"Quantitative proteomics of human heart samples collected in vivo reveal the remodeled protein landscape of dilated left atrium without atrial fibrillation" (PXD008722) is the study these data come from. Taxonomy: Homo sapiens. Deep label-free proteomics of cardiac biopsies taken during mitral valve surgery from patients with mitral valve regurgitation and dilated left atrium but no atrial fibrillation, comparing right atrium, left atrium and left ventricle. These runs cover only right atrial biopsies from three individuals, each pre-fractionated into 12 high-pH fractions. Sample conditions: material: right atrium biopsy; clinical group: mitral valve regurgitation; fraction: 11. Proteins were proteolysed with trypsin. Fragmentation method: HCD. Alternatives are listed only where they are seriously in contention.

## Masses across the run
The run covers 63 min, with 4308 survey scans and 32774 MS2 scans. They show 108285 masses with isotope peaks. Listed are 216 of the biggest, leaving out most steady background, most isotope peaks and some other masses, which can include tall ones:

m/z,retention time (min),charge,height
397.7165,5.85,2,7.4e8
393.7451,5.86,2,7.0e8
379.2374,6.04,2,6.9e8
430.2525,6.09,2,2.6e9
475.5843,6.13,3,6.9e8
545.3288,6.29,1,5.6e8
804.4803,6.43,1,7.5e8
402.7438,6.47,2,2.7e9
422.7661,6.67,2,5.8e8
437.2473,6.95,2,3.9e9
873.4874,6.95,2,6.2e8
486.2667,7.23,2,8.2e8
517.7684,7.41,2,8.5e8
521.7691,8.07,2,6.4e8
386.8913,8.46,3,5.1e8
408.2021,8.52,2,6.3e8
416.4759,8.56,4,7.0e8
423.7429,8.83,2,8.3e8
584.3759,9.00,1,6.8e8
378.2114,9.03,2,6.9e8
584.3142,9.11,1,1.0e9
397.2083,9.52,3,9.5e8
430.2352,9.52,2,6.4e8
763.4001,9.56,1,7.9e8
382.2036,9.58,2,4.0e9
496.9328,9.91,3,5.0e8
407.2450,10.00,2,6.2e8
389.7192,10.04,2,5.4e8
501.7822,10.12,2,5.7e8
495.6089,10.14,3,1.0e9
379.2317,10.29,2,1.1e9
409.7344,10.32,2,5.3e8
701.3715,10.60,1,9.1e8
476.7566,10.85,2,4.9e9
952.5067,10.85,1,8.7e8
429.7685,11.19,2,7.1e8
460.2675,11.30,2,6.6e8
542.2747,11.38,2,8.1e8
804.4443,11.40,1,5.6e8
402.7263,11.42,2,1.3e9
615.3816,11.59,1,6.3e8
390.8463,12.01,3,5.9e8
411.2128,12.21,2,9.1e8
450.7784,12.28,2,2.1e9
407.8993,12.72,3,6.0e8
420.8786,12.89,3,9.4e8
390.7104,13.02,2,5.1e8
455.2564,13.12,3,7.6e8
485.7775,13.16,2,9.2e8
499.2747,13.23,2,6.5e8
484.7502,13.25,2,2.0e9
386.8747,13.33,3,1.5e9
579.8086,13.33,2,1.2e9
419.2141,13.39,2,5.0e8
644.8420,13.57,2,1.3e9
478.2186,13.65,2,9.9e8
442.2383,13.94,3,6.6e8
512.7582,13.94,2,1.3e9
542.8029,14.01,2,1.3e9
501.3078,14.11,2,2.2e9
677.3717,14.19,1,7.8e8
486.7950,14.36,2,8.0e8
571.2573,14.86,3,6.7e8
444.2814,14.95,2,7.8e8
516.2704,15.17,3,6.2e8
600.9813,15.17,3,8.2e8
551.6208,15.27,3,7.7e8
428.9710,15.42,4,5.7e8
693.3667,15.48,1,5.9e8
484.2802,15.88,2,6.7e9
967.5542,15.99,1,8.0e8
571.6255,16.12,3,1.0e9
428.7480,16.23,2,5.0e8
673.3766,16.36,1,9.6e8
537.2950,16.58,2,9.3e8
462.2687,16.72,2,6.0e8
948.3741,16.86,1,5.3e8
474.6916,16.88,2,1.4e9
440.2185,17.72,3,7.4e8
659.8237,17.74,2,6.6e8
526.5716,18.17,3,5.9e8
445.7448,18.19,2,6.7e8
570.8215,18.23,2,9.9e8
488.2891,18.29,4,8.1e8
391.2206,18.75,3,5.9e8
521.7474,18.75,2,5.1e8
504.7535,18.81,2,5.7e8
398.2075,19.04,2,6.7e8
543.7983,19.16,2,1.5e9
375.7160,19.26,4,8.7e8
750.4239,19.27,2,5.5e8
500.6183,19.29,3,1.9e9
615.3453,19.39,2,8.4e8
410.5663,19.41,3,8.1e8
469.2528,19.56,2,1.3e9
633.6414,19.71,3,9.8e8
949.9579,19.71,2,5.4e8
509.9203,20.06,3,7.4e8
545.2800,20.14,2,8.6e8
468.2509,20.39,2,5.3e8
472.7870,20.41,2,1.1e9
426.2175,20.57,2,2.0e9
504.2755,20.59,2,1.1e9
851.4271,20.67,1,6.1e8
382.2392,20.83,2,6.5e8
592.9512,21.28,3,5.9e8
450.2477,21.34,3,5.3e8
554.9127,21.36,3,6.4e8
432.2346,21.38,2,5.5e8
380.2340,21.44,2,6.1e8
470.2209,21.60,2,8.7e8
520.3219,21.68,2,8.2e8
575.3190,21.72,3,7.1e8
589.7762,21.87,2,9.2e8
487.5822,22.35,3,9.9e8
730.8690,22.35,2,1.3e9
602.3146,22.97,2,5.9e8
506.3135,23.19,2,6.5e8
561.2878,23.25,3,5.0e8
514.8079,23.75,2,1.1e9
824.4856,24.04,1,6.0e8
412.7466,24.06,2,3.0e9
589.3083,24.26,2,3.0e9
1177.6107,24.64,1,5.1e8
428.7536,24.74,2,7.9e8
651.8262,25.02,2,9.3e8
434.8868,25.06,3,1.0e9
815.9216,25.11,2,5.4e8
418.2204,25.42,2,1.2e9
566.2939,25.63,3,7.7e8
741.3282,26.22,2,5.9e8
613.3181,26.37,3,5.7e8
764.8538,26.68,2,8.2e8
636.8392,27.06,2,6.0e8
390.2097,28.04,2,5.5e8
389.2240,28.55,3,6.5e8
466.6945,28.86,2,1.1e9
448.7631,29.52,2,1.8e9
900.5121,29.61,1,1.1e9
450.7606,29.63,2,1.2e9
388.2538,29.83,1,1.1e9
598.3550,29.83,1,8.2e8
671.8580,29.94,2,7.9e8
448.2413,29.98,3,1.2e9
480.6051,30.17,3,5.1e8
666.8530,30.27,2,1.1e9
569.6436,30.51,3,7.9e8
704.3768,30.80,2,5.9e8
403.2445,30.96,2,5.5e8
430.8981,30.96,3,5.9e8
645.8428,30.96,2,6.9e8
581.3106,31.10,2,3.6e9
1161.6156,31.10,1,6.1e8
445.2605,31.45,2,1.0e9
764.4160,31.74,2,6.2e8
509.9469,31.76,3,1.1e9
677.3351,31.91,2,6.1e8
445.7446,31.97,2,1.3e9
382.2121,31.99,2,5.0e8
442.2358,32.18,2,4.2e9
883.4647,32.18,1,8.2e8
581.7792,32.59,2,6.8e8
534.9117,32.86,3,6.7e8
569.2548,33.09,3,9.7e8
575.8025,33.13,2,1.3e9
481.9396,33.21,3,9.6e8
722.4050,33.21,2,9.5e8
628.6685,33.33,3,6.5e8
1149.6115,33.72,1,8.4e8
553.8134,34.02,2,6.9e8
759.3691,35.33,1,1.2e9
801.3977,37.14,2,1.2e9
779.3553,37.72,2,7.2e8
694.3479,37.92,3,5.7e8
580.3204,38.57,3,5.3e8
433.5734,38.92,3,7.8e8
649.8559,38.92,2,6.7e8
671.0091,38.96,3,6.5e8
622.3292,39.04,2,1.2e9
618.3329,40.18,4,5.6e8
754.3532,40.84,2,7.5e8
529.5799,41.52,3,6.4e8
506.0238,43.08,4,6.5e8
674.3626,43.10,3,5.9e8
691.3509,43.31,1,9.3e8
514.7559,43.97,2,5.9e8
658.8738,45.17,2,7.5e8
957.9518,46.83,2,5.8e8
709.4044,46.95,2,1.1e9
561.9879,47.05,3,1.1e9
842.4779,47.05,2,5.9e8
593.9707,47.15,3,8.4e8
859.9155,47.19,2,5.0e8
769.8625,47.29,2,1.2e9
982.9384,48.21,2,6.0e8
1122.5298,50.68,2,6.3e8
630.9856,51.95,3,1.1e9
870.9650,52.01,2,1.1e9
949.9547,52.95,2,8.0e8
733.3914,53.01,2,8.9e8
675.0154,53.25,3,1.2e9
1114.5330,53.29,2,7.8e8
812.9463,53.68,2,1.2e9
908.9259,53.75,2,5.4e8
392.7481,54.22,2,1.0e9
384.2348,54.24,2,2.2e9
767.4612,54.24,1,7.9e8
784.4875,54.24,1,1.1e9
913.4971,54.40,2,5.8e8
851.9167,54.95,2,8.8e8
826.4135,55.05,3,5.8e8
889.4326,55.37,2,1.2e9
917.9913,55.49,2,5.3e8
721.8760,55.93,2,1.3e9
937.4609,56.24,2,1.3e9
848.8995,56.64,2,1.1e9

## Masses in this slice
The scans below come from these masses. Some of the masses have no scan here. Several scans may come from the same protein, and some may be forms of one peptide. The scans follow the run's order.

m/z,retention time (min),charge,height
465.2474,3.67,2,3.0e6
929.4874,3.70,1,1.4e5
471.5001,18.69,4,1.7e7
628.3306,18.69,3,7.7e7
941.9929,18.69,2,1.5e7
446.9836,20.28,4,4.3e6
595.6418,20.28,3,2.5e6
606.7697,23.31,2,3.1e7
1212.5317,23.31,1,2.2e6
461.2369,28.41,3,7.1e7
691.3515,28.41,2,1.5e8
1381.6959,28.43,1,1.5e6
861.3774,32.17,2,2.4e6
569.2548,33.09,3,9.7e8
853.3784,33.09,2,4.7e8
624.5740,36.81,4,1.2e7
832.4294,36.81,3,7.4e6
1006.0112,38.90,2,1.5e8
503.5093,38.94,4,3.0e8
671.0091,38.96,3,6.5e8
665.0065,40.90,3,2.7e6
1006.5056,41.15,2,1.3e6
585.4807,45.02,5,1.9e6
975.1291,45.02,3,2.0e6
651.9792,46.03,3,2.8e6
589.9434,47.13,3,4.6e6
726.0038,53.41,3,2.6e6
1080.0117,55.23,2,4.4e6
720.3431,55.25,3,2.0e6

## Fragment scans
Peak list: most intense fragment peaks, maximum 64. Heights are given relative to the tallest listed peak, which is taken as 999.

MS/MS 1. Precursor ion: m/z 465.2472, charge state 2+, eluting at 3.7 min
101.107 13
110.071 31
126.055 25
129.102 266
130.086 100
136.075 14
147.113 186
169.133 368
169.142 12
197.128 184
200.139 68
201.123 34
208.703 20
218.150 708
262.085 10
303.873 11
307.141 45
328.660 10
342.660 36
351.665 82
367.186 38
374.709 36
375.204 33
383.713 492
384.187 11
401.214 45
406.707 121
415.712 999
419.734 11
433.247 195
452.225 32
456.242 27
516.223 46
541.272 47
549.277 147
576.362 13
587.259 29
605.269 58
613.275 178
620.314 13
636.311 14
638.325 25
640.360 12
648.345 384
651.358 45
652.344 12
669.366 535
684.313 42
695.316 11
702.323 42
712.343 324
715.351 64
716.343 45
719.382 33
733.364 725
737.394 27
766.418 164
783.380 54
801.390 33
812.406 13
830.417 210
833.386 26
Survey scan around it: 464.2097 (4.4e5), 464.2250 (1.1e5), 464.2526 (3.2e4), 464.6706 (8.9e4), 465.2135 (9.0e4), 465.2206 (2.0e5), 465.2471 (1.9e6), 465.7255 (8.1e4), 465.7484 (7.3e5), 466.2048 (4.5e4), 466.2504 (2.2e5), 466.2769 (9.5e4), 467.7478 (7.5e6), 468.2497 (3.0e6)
Top candidate: VPPRM(+15.99)DAK (near certain)
What each peak is: 101.11 (immonium K) | 129.10 (y1-H2O) | 130.09 (y1-NH3) | 147.11 (y1) | 169.13 (a2) | 197.13 (b2) | 200.14 (y2-H2O) | 201.12 (y2-NH3) | 218.15 (y2) | 367.19 (y6^2+) | 383.71 (y7-CH4SO^2+) | 406.71 (y7-H2O^2+) | 415.71 (y7^2+) | 433.25 (prec-CH4SO^2+) | 456.24 (prec-H2O^2+) | 516.22 (PRM(+15.99)D internal) | 587.26 (PRM(+15.99)DA internal) | 613.28 (PPRM(+15.99)D internal) | 636.31 (y5) | 648.35 (b6-CH4SO) | 669.37 (y6-CH4SO) | 684.31 (PPRM(+15.99)DA internal) | 695.32 (b6-NH3) | 712.34 (b6) | 715.35 (y6-H2O) | 716.34 (y6-NH3) | 719.38 (b7-CH4SO) | 733.36 (y6) | 766.42 (y7-CH4SO) | 783.38 (b7) | 812.41 (y7-H2O) | 830.42 (y7)

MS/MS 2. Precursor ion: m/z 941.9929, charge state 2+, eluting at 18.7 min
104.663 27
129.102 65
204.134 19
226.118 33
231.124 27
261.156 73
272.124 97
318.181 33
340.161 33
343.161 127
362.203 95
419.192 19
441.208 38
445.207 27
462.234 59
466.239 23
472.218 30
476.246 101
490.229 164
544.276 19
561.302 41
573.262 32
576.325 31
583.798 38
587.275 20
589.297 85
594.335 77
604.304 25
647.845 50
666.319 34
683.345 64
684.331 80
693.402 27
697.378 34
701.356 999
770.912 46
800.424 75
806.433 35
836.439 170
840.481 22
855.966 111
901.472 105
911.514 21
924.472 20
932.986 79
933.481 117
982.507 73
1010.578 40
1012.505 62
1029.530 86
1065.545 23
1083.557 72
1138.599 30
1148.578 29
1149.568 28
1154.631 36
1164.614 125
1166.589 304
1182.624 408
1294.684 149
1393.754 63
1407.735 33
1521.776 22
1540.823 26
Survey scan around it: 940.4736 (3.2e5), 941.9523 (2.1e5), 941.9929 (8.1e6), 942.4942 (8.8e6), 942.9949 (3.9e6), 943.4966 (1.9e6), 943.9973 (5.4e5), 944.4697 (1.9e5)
Top candidate: GDVAFVKHQTVPQNTGGK (near certain)
What each peak is: 129.10 (y1-H2O) | 204.13 (y2) | 226.12 (PQ internal) | 261.16 (y3) | 272.12 (b3) | 318.18 (VAF internal) | 340.16 (PQN internal) | 343.16 (b4) | 362.20 (y4) | 441.21 (PQNT internal) | 462.23 (a5) | 466.24 (HQTV internal) | 472.22 (b5-H2O) | 476.25 (y5) | 490.23 (b5) | 561.30 (a6) | 583.80 (y11^2+) | 587.28 (y6-NH3) | 589.30 (b6) | 604.30 (y6) | 647.85 (y12^2+) | 683.35 (y7-H2O) | 684.33 (y7-NH3) | 697.38 (y13^2+) | 701.36 (y7) | 770.91 (y14^2+) | 800.42 (y8) | 806.43 (y15^2+) | 836.44 (b8-H2O) | 855.97 (y16^2+) | 901.47 (y9) | 932.99 (prec-H2O^2+) | 933.48 (prec-NH3^2+) | 982.51 (b9) | 1012.51 (y10-NH3) | 1029.53 (y10) | 1065.55 (b10-H2O) | 1083.56 (b10) | 1148.58 (y11-H2O) | 1149.57 (y11-NH3) | 1154.63 (a11) | 1164.61 (b11-H2O) | 1166.59 (y11) | 1182.62 (b11) | 1294.68 (y12) | 1393.75 (y13) | 1407.74 (b13) | 1521.78 (b14) | 1540.82 (y14)

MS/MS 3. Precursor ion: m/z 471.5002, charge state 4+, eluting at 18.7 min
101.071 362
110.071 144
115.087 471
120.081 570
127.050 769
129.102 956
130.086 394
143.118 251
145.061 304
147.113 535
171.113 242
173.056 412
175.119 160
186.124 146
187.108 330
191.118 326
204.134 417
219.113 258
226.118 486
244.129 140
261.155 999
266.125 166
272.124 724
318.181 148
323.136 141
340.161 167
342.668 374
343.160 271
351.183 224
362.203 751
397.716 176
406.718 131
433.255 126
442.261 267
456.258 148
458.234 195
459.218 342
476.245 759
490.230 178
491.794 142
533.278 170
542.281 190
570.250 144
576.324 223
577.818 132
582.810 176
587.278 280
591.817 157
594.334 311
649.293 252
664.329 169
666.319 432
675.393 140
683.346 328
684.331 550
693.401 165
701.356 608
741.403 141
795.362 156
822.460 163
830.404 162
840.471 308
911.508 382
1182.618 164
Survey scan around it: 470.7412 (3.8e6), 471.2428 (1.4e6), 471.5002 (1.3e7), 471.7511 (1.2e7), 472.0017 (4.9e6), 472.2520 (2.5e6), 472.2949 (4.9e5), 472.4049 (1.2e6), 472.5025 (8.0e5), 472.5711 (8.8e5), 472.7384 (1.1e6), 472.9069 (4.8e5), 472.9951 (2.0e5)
Same neutral mass as scan 2, at another charge and at about the same time. Recurring here: that scan's b4, b5, b11, y2, y3, y4, y5 and y7.
Top candidate: GDVAFVKHQTVPQNTGGK (near certain)
What each peak is: 101.07 (immonium Q) | 110.07 (immonium H) | 120.08 (immonium F) | 129.10 (y1-H2O) | 130.09 (y1-NH3) | 143.12 (VA-CO internal) | 145.06 (a2) | 147.11 (y1) | 171.11 (VA internal) | 173.06 (b2) | 186.12 (y2-H2O) | 187.11 (y2-NH3) | 191.12 (AF-CO internal) | 204.13 (y2) | 219.11 (AF internal) | 226.12 (PQ internal) | 244.13 (a3) | 261.16 (y3) | 266.13 (HQ internal) | 272.12 (b3) | 318.18 (VAF internal) | 340.16 (PQN internal) | 342.67 (y7-NH3^2+) | 343.16 (b4) | 351.18 (y7^2+) | 362.20 (y4) | 458.23 (y5-H2O) | 459.22 (y5-NH3) | 476.25 (y5) | 490.23 (b5) | 533.28 (b10-H2O^2+) | 542.28 (b10^2+) | 582.81 (b11-H2O^2+) | 587.28 (y6-NH3) | 591.82 (b11^2+) | 683.35 (y7-H2O) | 684.33 (y7-NH3) | 701.36 (y7) | 1182.62 (b11)

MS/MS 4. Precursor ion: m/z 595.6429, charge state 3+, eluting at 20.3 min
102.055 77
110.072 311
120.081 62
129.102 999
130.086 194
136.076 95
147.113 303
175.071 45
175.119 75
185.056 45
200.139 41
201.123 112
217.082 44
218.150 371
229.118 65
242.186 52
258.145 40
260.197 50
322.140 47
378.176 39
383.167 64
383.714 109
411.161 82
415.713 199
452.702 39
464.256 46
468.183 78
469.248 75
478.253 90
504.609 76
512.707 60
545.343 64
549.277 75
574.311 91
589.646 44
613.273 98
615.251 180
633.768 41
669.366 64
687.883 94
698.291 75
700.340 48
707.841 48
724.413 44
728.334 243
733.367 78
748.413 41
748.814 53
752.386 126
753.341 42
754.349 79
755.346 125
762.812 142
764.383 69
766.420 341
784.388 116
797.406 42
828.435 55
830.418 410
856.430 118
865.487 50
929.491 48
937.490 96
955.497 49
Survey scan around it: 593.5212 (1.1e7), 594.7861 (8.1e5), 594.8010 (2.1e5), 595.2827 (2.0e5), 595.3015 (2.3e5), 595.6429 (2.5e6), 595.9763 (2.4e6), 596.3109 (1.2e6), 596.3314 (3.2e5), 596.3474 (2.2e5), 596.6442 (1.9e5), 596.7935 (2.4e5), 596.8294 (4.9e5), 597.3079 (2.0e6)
Relative to scan 1, the neutral mass is about 855.43 Da heavier. Recurring here: that scan's y1, y2, y6, y7 and y7^2+.
Top candidate: DSAHGFLKVPPRM(+15.99)DAK (near certain)
What each peak is: 110.07 (immonium H) | 120.08 (immonium F) | 129.10 (y1-H2O) | 130.09 (y1-NH3) | 147.11 (y1) | 175.07 (a2) | 185.06 (b2-H2O) | 200.14 (y2-H2O) | 201.12 (y2-NH3) | 218.15 (y2) | 242.19 (LK internal) | 383.17 (a4) | 383.71 (y7-CH4SO^2+) | 411.16 (b4) | 415.71 (y7^2+) | 468.18 (b5) | 469.25 (b9-H2O^2+) | 478.25 (b9^2+) | 504.61 (y13^3+) | 574.31 (prec-CH4SO^3+) | 613.27 (PPRM(+15.99)D internal) | 615.25 (b6) | 669.37 (y6-CH4SO) | 687.88 (y12^2+) | 700.34 (a7) | 728.33 (b7) | 733.37 (y6) | 766.42 (y7-CH4SO) | 784.39 (b14^2+) | 828.44 (a8) | 830.42 (y7) | 856.43 (b8) | 865.49 (y8-CH4SO) | 929.49 (y8) | 937.49 (b9-H2O) | 955.50 (b9)

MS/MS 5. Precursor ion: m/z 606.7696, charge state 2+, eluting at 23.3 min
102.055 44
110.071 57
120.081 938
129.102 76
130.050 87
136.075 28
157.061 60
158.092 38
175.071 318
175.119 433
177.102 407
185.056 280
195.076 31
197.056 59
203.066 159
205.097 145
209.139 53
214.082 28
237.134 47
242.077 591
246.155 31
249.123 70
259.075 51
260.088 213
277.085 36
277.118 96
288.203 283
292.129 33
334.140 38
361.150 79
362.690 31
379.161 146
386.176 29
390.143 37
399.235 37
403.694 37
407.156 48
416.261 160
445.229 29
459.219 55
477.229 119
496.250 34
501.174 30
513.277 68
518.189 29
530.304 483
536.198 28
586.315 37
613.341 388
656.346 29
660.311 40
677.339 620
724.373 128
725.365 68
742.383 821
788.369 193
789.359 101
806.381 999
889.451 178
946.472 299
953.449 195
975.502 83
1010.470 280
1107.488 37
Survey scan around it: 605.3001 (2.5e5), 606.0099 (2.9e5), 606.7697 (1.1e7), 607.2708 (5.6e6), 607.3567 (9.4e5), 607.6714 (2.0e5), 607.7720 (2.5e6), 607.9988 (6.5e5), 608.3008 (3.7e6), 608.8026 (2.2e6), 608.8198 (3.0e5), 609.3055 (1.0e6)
Top candidate: DSGFQ(+0.98)M(+15.99)NQLR (near certain)
What each peak is: 120.08 (immonium F) | 158.09 (y1-NH3) | 175.07 (a2) | 175.12 (y1) | 177.10 (GF-CO internal) | 185.06 (b2-H2O) | 203.07 (b2) | 205.10 (GF internal) | 242.08 (b3-H2O) | 249.12 (FQ(+0.98)-CO internal) | 260.09 (b3) | 277.09 (Q(+0.98)M(+15.99) internal) | 277.12 (FQ(+0.98) internal) | 288.20 (y2) | 292.13 (SGF internal) | 334.14 (GFQ(+0.98) internal) | 379.16 (a4) | 390.14 (M(+15.99)NQ internal) | 399.24 (y3-NH3) | 403.69 (y6^2+) | 407.16 (b4) | 416.26 (y3) | 445.23 (y7-CH4SO^2+) | 477.23 (y7^2+) | 513.28 (y4-NH3) | 518.19 (b5-H2O) | 530.30 (y4) | 536.20 (b5) | 613.34 (y5-CH4SO) | 660.31 (y5-NH3) | 677.34 (y5) | 742.38 (y6-CH4SO) | 789.36 (y6-NH3) | 806.38 (y6) | 889.45 (y7-CH4SO) | 946.47 (y8-CH4SO) | 953.45 (y7) | 1010.47 (y8)

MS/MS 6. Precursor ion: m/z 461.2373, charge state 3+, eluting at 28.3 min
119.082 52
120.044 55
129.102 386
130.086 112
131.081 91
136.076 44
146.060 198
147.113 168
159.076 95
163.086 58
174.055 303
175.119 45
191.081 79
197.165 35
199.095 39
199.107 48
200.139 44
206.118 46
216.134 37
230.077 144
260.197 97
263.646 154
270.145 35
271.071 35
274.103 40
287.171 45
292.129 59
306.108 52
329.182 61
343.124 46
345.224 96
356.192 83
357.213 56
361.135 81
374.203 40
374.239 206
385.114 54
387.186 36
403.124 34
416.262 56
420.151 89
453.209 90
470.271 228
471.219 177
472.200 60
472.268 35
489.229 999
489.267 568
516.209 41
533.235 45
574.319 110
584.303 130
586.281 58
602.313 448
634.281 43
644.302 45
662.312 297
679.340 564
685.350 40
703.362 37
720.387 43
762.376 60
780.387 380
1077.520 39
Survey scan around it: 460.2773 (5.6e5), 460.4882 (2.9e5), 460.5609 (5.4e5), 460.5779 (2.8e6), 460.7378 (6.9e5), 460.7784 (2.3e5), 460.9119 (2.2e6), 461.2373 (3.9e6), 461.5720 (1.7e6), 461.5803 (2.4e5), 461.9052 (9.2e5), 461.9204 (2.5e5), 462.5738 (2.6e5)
Top candidate: KSASDLTW(+3.99)DNLK (very likely)
What each peak is: 129.10 (y1-H2O) | 130.09 (y1-NH3) | 131.08 (SA-CO internal) | 147.11 (y1) | 159.08 (SA internal) | 199.11 (b2-NH3) | 216.13 (b2) | 230.08 (DN internal) | 260.20 (y2) | 270.15 (b3-NH3) | 274.10 (ASD internal) | 287.17 (b3) | 292.13 (TW(+3.99) internal) | 306.11 (W(+3.99)D internal) | 356.19 (b4-H2O) | 357.21 (y3-NH3) | 361.14 (SASD internal) | 374.20 (b4) | 374.24 (y3) | 387.19 (ASDL internal) | 420.15 (W(+3.99)DN internal) | 471.22 (b5-H2O) | 472.20 (b5-NH3) | 489.23 (b5) | 489.27 (y4) | 533.24 (W(+3.99)DNL internal) | 574.32 (a6) | 584.30 (b6-H2O) | 602.31 (b6) | 662.31 (y5-NH3) | 679.34 (y5) | 685.35 (b7-H2O) | 703.36 (b7) | 762.38 (y6-H2O) | 780.39 (y6) | 1077.52 (y9-H2O)

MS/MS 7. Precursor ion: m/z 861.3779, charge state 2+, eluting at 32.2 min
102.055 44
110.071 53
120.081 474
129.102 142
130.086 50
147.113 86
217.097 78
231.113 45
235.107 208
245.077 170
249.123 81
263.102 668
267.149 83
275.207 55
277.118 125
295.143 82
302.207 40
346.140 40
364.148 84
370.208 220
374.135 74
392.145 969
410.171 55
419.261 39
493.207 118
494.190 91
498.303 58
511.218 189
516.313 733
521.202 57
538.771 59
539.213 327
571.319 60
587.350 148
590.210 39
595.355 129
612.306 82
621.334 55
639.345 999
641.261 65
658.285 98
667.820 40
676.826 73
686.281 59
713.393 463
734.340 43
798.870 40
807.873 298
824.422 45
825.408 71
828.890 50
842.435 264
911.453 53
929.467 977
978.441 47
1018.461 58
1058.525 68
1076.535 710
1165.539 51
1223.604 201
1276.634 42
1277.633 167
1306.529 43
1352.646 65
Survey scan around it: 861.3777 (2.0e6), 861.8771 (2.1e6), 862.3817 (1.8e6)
Top candidate: no confident match

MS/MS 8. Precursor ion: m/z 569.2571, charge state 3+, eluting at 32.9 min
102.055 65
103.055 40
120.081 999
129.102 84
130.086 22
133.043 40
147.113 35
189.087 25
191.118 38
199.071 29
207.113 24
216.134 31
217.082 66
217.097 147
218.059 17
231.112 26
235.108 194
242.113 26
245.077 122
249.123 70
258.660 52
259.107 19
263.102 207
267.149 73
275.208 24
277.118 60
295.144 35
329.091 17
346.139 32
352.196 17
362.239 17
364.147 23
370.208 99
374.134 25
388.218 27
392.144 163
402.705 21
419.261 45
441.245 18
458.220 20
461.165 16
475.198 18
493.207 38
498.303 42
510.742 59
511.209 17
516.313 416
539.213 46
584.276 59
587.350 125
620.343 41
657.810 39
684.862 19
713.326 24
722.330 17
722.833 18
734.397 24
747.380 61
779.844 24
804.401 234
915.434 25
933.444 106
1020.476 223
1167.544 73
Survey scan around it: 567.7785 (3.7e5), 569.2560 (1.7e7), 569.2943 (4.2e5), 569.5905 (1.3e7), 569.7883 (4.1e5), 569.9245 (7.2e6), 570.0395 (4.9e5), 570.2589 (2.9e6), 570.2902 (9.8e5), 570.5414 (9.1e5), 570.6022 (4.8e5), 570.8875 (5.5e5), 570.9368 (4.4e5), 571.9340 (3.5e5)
Top candidate: FDEFFSEGC(+57.02)APGSKK (near certain)
What each peak is: 102.06 (immonium E) | 120.08 (immonium F) | 129.10 (y1-H2O) | 130.09 (y1-NH3) | 133.04 (immonium C(cam)) | 147.11 (y1) | 189.09 (SE-CO internal) | 199.07 (SE-H2O internal) | 216.13 (SK internal) | 217.08 (SE internal) | 218.06 (GC(+57.02) internal) | 235.11 (a2) | 242.11 (PGS internal) | 245.08 (DE internal) | 249.12 (EF-CO internal) | 258.66 (y5^2+) | 259.11 (EF-H2O internal) | 263.10 (b2) | 267.15 (FF-CO internal) | 275.21 (y2) | 277.12 (EF internal) | 295.14 (FF internal) | 362.24 (y3) | 364.15 (a3) | 370.21 (PGSK internal) | 374.13 (b3-H2O) | 392.14 (b3) | 402.71 (y8^2+) | 419.26 (y4) | 458.22 (y9-H2O^2+) | 498.30 (y5-H2O) | 510.74 (y10^2+) | 516.31 (y5) | 539.21 (b4) | 584.28 (y11^2+) | 587.35 (y6) | 657.81 (y12^2+) | 713.33 (y13-H2O^2+) | 722.33 (y13^2+) | 722.83 (y13^2+ 13C) | 747.38 (y7) | 779.84 (y14^2+) | 804.40 (y8) | 915.43 (y9-H2O) | 933.44 (y9) | 1020.48 (y10) | 1167.54 (y11)

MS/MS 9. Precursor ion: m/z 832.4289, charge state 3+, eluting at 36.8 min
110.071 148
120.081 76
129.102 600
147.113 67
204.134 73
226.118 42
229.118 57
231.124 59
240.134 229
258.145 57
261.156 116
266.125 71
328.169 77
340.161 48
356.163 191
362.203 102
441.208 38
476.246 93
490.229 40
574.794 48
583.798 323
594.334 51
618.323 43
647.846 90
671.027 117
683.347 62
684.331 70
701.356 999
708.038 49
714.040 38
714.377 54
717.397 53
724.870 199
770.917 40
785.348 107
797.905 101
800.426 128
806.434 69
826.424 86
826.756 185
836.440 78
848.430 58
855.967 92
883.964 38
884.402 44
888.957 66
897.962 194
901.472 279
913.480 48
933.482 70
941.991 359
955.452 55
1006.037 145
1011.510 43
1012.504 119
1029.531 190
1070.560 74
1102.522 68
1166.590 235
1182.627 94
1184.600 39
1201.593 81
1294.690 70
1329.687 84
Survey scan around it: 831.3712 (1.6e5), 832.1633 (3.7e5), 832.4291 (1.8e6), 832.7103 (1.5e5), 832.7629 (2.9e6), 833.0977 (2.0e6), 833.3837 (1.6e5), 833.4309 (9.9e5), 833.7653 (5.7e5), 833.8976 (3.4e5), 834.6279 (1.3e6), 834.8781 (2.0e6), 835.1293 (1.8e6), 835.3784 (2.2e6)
Relative to scan 3, the neutral mass is about 612.29 Da heavier. Shared peaks include scan 3's y1, y2, y3, y4, y5 and y7. Shifted by that mass, divided by the ion's charge: that scan's b2 to 785.35 (b7 here), b4 to 955.45 (b9 here), b5 to 1102.52 (b10 here), b10^2+ to 848.43 (b15^2+ here), b11^2+ to 897.96 (b16^2+ here).
Top candidate: C(+39.99)LVEKGDVAFVKHQTVPQNTGGK (likely)
What each peak is: 110.07 (immonium H) | 120.08 (immonium F) | 129.10 (y1-H2O) | 147.11 (y1) | 204.13 (y2) | 226.12 (PQ internal) | 229.12 (VE internal) | 240.13 (EK-H2O internal) | 258.15 (EK internal) | 261.16 (y3) | 266.13 (HQ internal) | 328.17 (a3) | 340.16 (PQN internal) | 356.16 (b3) | 362.20 (y4) | 441.21 (PQNT internal) | 476.25 (y5) | 574.79 (y11-H2O^2+) | 583.80 (y11^2+) | 647.85 (y12^2+) | 683.35 (y7-H2O) | 684.33 (y7-NH3) | 701.36 (y7) | 714.04 (y20^3+) | 714.38 (y20^3+ 13C) | 724.87 (b13-H2O^2+) | 770.92 (y14^2+) | 785.35 (b7) | 797.91 (b14^2+) | 800.43 (y8) | 806.43 (y15^2+) | 826.42 (prec-H2O^3+) | 826.76 (prec-NH3^3+) | 848.43 (b15^2+) | 855.97 (y16^2+) | 888.96 (b16-H2O^2+) | 897.96 (b16^2+) | 901.47 (y9) | 913.48 (y17^2+) | 933.48 (y18-NH3^2+) | 941.99 (y18^2+) | 955.45 (b9) | 1006.04 (y19^2+) | 1012.50 (y10-NH3) | 1029.53 (y10) | 1070.56 (y20^2+) | 1102.52 (b10) | 1166.59 (y11) | 1201.59 (b11) | 1294.69 (y12) | 1329.69 (b12)

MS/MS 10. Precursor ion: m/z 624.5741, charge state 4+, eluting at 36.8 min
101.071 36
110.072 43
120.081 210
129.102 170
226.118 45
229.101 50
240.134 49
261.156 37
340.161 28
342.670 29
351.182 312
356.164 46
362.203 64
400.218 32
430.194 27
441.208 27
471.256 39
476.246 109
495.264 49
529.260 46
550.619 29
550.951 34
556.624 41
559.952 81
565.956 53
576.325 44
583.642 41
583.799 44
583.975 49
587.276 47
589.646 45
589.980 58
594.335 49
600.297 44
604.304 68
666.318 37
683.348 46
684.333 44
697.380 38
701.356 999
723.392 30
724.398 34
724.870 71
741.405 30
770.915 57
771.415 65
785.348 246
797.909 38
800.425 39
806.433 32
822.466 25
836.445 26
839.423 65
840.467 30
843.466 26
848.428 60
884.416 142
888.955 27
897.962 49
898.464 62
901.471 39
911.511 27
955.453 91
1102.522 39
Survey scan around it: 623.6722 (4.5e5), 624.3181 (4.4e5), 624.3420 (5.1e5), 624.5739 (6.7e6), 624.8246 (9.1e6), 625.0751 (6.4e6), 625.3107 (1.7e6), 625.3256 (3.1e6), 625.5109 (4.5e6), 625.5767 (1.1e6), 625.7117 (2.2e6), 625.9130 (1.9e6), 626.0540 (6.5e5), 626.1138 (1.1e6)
Against scan 3, the neutral mass is about 612.30 Da heavier. Shared peaks include scan 3's y3, y4, y5, y7 and y7^2+. Shifted by that mass, divided by the ion's charge: scan 3's b2 to 785.35 (b7 here), b3 to 884.42 (b8 here), b4 to 955.45 (b9 here), b5 to 1102.52 (b10 here), b10^2+ to 848.43 (b15^2+ here).
Top candidate: C(+39.99)LVEKGDVAFVKHQTVPQNTGGK (likely)
What each peak is: 101.07 (immonium Q) | 110.07 (immonium H) | 120.08 (immonium F) | 129.10 (y1-H2O) | 226.12 (PQ internal) | 229.10 (a2) | 261.16 (y3) | 340.16 (PQN internal) | 342.67 (y7-NH3^2+) | 351.18 (y7^2+) | 356.16 (b3) | 362.20 (y4) | 400.22 (KGDV internal) | 430.19 (EKGD internal) | 441.21 (PQNT internal) | 476.25 (y5) | 495.26 (KHQT internal) | 565.96 (b15^3+) | 583.80 (y11^2+) | 587.28 (y6-NH3) | 604.30 (y6) | 683.35 (y7-H2O) | 684.33 (y7-NH3) | 697.38 (y13^2+) | 701.36 (y7) | 724.87 (b13-H2O^2+) | 770.92 (y14^2+) | 771.42 (y14^2+ 13C) | 785.35 (b7) | 797.91 (b14^2+) | 800.43 (y8) | 806.43 (y15^2+) | 839.42 (b15-H2O^2+) | 848.43 (b15^2+) | 884.42 (b8) | 888.96 (b16-H2O^2+) | 897.96 (b16^2+) | 898.46 (b16^2+ 13C) | 901.47 (y9) | 955.45 (b9) | 1102.52 (b10)

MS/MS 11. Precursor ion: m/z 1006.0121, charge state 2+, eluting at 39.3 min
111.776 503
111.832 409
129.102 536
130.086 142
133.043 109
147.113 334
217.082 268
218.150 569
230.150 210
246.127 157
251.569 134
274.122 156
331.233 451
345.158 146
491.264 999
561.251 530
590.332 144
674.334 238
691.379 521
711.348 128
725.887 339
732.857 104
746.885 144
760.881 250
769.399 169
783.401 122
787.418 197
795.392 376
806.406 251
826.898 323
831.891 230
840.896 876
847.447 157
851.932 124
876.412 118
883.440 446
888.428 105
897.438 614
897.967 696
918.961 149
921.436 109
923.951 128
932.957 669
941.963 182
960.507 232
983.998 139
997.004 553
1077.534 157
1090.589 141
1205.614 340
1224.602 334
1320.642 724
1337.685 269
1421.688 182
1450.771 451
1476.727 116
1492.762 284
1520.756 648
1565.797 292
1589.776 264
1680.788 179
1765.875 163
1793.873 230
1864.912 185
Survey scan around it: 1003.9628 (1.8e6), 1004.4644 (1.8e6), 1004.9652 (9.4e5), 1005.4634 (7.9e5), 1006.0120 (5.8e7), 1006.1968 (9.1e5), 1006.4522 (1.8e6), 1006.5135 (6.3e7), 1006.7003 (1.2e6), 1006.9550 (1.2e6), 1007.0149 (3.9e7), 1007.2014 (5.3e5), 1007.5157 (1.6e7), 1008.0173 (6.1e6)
Top candidate: SETKDLLFRDDTVC(+57.02)LAK (near certain)
What each peak is: 129.10 (y1-H2O) | 130.09 (y1-NH3) | 133.04 (immonium C(cam)) | 147.11 (y1) | 217.08 (b2) | 218.15 (y2) | 230.15 (TK internal) | 246.13 (C(+57.02)L-CO internal) | 274.12 (C(+57.02)L internal) | 331.23 (y3) | 345.16 (C(+57.02)LA internal) | 491.26 (y4) | 561.25 (b5) | 590.33 (y5) | 674.33 (b6) | 691.38 (y6) | 711.35 (b12^2+) | 725.89 (y12^2+) | 760.88 (b13^2+) | 783.40 (y13^2+) | 787.42 (b7) | 806.41 (y7) | 831.89 (b14-H2O^2+) | 840.90 (b14^2+) | 847.45 (y14^2+) | 888.43 (b15-H2O^2+) | 897.44 (b15^2+) | 897.97 (y15^2+) | 921.44 (y8) | 923.95 (b16-H2O^2+) | 932.96 (b16^2+) | 997.00 (prec-H2O^2+) | 1077.53 (y9) | 1090.59 (b9) | 1205.61 (b10) | 1224.60 (y10) | 1320.64 (b11) | 1337.69 (y11) | 1421.69 (b12) | 1450.77 (y12) | 1492.76 (a13) | 1520.76 (b13) | 1565.80 (y13) | 1680.79 (b14) | 1765.88 (a15) | 1793.87 (b15) | 1864.91 (b16)

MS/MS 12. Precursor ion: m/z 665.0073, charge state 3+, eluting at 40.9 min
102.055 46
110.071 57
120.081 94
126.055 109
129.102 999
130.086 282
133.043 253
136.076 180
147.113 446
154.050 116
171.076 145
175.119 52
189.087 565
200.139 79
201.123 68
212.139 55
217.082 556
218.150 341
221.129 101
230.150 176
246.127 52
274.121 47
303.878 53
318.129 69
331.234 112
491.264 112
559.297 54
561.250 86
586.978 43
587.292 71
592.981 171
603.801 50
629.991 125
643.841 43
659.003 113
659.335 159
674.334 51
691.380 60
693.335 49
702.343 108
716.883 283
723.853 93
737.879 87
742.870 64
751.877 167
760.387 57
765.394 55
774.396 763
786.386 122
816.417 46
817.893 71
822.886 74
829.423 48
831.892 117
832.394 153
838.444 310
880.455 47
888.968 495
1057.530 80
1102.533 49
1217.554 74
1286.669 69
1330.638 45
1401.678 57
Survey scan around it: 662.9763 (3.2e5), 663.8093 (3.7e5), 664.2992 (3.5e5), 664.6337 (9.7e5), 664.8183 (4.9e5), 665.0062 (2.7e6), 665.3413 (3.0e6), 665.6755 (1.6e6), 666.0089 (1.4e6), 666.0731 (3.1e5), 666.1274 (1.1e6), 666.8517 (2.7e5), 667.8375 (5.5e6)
Top candidate: SETKDLLFRD(-18.01)DTVC(+57.02)LAK (toss-up); SETKDLLFRDD(-18.01)TVC(+57.02)LAK (toss-up)
Same sequence; the site is what is uncertain.
What each peak is (first sequence): 102.06 (immonium E) | 120.08 (immonium F) | 129.10 (y1-H2O) | 130.09 (y1-NH3) | 133.04 (immonium C(cam)) | 147.11 (y1) | 189.09 (a2) | 200.14 (y2-H2O) | 201.12 (y2-NH3) | 212.14 (TK-H2O internal) | 217.08 (b2) | 218.15 (y2) | 230.15 (TK internal) | 246.13 (C(+57.02)L-CO internal) | 274.12 (C(+57.02)L internal) | 318.13 (b3) | 331.23 (y3) | 491.26 (y4) | 559.30 (y14^3+) | 561.25 (b5) | 592.98 (y15^3+) | 603.80 (y10^2+) | 659.00 (prec-H2O^3+) | 659.34 (prec-NH3^3+) | 674.33 (b6) | 691.38 (y6) | 693.34 (b12-H2O^2+) | 702.34 (b12^2+) | 716.88 (y12^2+) | 742.87 (b13-H2O^2+) | 751.88 (b13^2+) | 765.39 (y13-H2O^2+) | 774.40 (y13^2+) | 822.89 (b14-H2O^2+) | 831.89 (b14^2+) | 832.39 (b14^2+ 13C) | 838.44 (y14^2+) | 880.46 (y15-NH3^2+) | 888.97 (y15^2+)

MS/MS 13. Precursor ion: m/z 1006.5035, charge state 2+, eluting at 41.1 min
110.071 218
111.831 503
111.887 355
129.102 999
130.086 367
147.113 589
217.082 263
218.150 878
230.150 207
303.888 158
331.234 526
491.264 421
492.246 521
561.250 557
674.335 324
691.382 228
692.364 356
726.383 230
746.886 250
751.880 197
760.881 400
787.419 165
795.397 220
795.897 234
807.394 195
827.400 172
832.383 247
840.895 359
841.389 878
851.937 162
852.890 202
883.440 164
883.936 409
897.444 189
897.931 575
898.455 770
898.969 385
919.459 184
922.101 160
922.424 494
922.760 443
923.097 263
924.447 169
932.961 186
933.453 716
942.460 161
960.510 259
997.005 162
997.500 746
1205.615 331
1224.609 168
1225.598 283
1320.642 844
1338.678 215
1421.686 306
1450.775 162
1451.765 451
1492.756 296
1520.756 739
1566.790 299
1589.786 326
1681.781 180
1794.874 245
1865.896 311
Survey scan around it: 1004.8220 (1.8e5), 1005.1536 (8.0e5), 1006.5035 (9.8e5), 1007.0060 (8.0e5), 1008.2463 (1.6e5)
Top candidate: no peptide assigned

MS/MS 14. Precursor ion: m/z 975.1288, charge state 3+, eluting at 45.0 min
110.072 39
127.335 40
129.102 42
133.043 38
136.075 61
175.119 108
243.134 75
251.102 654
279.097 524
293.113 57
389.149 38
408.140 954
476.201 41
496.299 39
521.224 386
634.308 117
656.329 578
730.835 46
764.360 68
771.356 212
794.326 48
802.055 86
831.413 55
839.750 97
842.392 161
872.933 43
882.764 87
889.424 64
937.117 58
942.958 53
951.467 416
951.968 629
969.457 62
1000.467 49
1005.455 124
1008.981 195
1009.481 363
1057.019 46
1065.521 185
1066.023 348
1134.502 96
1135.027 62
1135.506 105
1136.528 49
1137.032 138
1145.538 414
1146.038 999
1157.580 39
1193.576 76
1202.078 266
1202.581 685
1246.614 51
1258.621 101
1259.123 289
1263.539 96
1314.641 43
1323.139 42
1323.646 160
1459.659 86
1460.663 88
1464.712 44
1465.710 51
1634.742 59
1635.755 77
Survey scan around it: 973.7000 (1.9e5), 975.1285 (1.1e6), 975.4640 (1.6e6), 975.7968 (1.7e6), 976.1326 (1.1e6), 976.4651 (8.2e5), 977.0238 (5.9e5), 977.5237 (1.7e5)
Top candidate: DYELLC(+57.02)LDGTRKPVEEYAN(+0.98)C(+57.02)HLAR (near certain)
What each peak is: 110.07 (immonium H) | 133.04 (immonium C(cam)) | 136.08 (immonium Y) | 175.12 (y1) | 243.13 (EL internal) | 251.10 (a2) | 279.10 (b2) | 293.11 (YE internal) | 389.15 (C(+57.02)LD internal) | 408.14 (b3) | 496.30 (y4) | 521.22 (b4) | 634.31 (b5) | 656.33 (y5) | 771.36 (y6) | 842.39 (y7) | 942.96 (y16-NH3^2+) | 951.47 (y16^2+) | 951.97 (y16^2+ 13C) | 969.46 (prec-NH3^3+) | 1000.47 (y17-NH3^2+) | 1005.46 (y8) | 1008.98 (y17^2+) | 1009.48 (y17^2+ 13C) | 1065.52 (y18^2+) | 1066.02 (y18^2+ 13C) | 1134.50 (y9) | 1135.51 (y9 13C) | 1136.53 (y19-H2O^2+) | 1137.03 (y19-NH3^2+) | 1145.54 (y19^2+) | 1146.04 (y19^2+ 13C) | 1193.58 (y20-NH3^2+) | 1202.08 (y20^2+) | 1202.58 (y20^2+ 13C) | 1258.62 (y21^2+) | 1259.12 (y21^2+ 13C) | 1263.54 (y10) | 1314.64 (y22-NH3^2+) | 1323.14 (y22^2+) | 1459.66 (y12) | 1460.66 (y12 13C) | 1464.71 (b12) | 1465.71 (b12 13C)

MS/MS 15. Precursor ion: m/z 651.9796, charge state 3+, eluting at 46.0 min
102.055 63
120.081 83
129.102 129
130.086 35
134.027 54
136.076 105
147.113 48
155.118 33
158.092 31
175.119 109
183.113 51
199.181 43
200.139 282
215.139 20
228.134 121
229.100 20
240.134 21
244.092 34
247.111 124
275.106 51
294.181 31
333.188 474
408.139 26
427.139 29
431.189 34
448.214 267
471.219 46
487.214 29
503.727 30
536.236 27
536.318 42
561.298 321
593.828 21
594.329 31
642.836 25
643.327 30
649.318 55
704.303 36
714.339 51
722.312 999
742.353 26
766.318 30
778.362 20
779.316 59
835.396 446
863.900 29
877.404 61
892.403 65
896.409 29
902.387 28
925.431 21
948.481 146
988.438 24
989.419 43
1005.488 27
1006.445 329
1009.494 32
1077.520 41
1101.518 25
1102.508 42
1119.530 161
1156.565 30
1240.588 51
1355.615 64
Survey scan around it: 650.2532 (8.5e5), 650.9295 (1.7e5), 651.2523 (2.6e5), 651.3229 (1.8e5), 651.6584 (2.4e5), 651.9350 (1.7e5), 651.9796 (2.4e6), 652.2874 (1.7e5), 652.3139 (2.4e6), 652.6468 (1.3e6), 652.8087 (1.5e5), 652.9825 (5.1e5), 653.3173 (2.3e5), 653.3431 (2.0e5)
Top candidate: no peptide assigned

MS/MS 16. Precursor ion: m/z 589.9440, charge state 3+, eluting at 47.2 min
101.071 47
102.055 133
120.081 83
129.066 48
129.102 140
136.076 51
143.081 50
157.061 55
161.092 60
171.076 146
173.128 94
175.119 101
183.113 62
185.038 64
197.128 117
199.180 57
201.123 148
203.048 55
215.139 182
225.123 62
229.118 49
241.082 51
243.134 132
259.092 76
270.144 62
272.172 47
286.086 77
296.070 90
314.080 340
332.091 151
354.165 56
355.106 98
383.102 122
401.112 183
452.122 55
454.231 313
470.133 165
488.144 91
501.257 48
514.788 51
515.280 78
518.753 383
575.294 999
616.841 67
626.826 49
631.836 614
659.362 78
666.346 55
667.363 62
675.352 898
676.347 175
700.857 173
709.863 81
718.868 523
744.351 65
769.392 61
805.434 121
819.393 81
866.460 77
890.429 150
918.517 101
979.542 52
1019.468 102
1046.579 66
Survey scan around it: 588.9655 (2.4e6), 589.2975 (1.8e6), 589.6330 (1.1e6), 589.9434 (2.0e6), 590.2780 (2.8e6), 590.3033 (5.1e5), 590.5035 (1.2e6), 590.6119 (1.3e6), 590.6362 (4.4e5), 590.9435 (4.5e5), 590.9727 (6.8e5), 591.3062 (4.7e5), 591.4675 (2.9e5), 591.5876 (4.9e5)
Top candidate: C(+39.99)STSSLLEAC(+57.02)TFRRP (likely)
What each peak is: 102.06 (immonium E) | 120.08 (immonium F) | 173.13 (SL-CO internal) | 183.11 (SL-H2O internal) | 201.12 (SL internal) | 203.05 (a2) | 215.14 (LE-CO internal) | 225.12 (LE-H2O internal) | 243.13 (LE internal) | 272.17 (y2) | 314.08 (b3-H2O) | 332.09 (b3) | 401.11 (b4-H2O) | 454.23 (y7^2+) | 488.14 (b5-H2O) | 518.75 (y8^2+) | 575.29 (y9^2+) | 631.84 (y10^2+) | 659.36 (y5-NH3) | 666.35 (y11-H2O^2+) | 675.35 (y11^2+) | 709.86 (y12-H2O^2+) | 718.87 (y12^2+) | 769.39 (y13^2+) | 819.39 (y6-NH3) | 890.43 (y7-NH3) | 1019.47 (y8-NH3)

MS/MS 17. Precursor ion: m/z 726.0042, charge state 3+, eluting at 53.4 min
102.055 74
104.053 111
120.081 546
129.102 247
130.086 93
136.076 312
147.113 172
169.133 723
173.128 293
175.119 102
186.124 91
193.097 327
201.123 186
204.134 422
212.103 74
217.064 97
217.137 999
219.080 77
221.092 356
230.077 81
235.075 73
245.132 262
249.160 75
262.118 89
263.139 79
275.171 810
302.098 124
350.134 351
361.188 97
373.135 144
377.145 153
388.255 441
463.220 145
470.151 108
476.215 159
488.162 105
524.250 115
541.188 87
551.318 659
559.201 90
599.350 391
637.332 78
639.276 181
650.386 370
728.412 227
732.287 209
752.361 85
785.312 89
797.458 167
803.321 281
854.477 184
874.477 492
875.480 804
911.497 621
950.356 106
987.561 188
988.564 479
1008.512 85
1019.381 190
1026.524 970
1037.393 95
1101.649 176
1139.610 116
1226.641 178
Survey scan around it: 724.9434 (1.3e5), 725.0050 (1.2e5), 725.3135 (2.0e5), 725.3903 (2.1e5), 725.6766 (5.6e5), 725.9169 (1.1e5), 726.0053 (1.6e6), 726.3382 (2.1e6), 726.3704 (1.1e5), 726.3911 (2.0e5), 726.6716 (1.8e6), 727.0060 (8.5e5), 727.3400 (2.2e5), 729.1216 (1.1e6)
Top candidate: IMN(+0.98)GEADAM(+15.99)SLDGGFVYIAGK (very likely)
What each peak is: 102.06 (immonium E) | 104.05 (immonium M) | 120.08 (immonium F) | 129.10 (y1-H2O) | 130.09 (y1-NH3) | 136.08 (immonium Y) | 147.11 (y1) | 173.13 (SL-CO internal) | 186.12 (y2-H2O) | 201.12 (SL internal) | 204.13 (y2) | 217.06 (M(+15.99)S-H2O internal) | 217.14 (a2) | 219.08 (AM(+15.99) internal) | 230.08 (DGG internal) | 235.08 (M(+15.99)S internal) | 245.13 (b2) | 262.12 (GGF internal) | 263.14 (VY internal) | 275.17 (y3) | 302.10 (N(+0.98)GE internal) | 361.19 (GGFV internal) | 373.14 (N(+0.98)GEA internal) | 377.15 (DGGF internal) | 388.26 (y4) | 551.32 (y5) | 650.39 (y6) | 732.29 (b7) | 785.31 (b8-H2O) | 797.46 (y7) | 803.32 (b8) | 854.48 (y8) | 911.50 (y9) | 950.36 (b9) | 1008.51 (y10-H2O) | 1019.38 (b10-H2O) | 1026.52 (y10) | 1037.39 (b10) | 1139.61 (y11) | 1226.64 (y12)

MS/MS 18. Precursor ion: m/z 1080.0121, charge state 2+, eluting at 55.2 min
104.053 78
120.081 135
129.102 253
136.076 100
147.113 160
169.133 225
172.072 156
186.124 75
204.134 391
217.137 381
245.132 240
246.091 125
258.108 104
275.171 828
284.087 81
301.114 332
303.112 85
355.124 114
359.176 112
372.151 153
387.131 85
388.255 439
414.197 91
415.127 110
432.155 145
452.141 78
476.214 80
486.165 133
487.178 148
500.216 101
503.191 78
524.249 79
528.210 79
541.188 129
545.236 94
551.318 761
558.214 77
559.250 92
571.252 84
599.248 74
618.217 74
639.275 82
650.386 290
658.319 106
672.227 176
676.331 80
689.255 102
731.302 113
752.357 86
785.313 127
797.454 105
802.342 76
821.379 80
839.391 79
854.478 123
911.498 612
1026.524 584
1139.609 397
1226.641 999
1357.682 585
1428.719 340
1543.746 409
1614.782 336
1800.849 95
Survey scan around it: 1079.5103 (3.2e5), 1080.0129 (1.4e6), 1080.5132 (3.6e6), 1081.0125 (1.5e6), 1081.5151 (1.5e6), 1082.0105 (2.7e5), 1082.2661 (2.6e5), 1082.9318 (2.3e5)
Compared with scan 17, this peptide measures about 16.98 Da lighter. The peaks in common include scan 17's y5, y6, y7, y8, y9, y10, y11 and y12.
Top candidate: IMNGEADAMSLDGGFVYIAGK (near certain)
What each peak is: 104.05 (immonium M) | 120.08 (immonium F) | 129.10 (y1-H2O) | 136.08 (immonium Y) | 147.11 (y1) | 172.07 (NG internal) | 186.12 (y2-H2O) | 204.13 (y2) | 217.14 (a2) | 245.13 (b2) | 246.09 (MN internal) | 258.11 (GEA internal) | 275.17 (y3) | 301.11 (NGE internal) | 303.11 (MNG internal) | 359.18 (b3) | 372.15 (NGEA internal) | 388.26 (y4) | 432.16 (MNGE internal) | 528.21 (b5-NH3) | 545.24 (b5) | 551.32 (y5) | 599.25 (b6-NH3) | 650.39 (y6) | 731.30 (b7) | 785.31 (b8-NH3) | 797.45 (y7) | 802.34 (b8) | 854.48 (y8) | 911.50 (y9) | 1026.52 (y10) | 1139.61 (y11) | 1226.64 (y12) | 1357.68 (y13) | 1428.72 (y14) | 1543.75 (y15) | 1614.78 (y16) | 1800.85 (y18)

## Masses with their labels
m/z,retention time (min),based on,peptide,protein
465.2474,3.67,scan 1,VPPRM(+15.99)DAK,TF
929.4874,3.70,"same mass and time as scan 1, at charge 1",VPPRM(+15.99)DAK,TF
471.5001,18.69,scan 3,GDVAFVKHQTVPQNTGGK,TF
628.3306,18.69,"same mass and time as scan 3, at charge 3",GDVAFVKHQTVPQNTGGK,TF
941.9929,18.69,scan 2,GDVAFVKHQTVPQNTGGK,TF
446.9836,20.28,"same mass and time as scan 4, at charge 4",DSAHGFLKVPPRM(+15.99)DAK,TF
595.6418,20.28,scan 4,DSAHGFLKVPPRM(+15.99)DAK,TF
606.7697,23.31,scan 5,DSGFQ(+0.98)M(+15.99)NQLR,TF
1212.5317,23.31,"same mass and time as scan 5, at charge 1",DSGFQ(+0.98)M(+15.99)NQLR,TF
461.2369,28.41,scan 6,KSASDLTW(+3.99)DNLK,TF
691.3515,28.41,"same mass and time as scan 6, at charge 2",KSASDLTW(+3.99)DNLK,TF
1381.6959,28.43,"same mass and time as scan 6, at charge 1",KSASDLTW(+3.99)DNLK,TF
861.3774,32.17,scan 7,unknown,-
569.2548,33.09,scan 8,FDEFFSEGC(+57.02)APGSKK,TF
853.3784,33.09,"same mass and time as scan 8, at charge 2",FDEFFSEGC(+57.02)APGSKK,TF
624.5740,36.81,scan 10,C(+39.99)LVEKGDVAFVKHQTVPQNTGGK (uncertain),"TF, if the peptide is right"
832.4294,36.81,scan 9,C(+39.99)LVEKGDVAFVKHQTVPQNTGGK (uncertain),"TF, if the peptide is right"
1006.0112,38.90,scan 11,SETKDLLFRDDTVC(+57.02)LAK,TF
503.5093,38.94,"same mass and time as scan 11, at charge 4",SETKDLLFRDDTVC(+57.02)LAK,TF
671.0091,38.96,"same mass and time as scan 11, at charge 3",SETKDLLFRDDTVC(+57.02)LAK,TF
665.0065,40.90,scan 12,SETKDLLFRD(-18.01)DTVC(+57.02)LAK (site uncertain),TF
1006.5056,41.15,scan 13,unknown,-
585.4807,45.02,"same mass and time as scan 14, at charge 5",DYELLC(+57.02)LDGTRKPVEEYAN(+0.98)C(+57.02)HLAR,TF
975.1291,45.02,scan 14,DYELLC(+57.02)LDGTRKPVEEYAN(+0.98)C(+57.02)HLAR,TF
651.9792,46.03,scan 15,unknown,-
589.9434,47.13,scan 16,C(+39.99)STSSLLEAC(+57.02)TFRRP (uncertain),"TF, if the peptide is right"
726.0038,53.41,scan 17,IMN(+0.98)GEADAM(+15.99)SLDGGFVYIAGK,TF
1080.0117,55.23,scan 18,IMNGEADAMSLDGGFVYIAGK,TF
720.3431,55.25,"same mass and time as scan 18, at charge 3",IMNGEADAMSLDGGFVYIAGK,TF

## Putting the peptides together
- Scans 1, 2, 3, 4, 5, 6, 8, 11, 12, 14, 17 and 18: 9 peptides of Serotransferrin (TF, P02787). These scans cover residues 123-132, 316-331, 400-420, 453-464, 495-509, 547-564, 577-600 and 643-659 of its 698 residues. Scans 9, 10 and 16 may belong here too.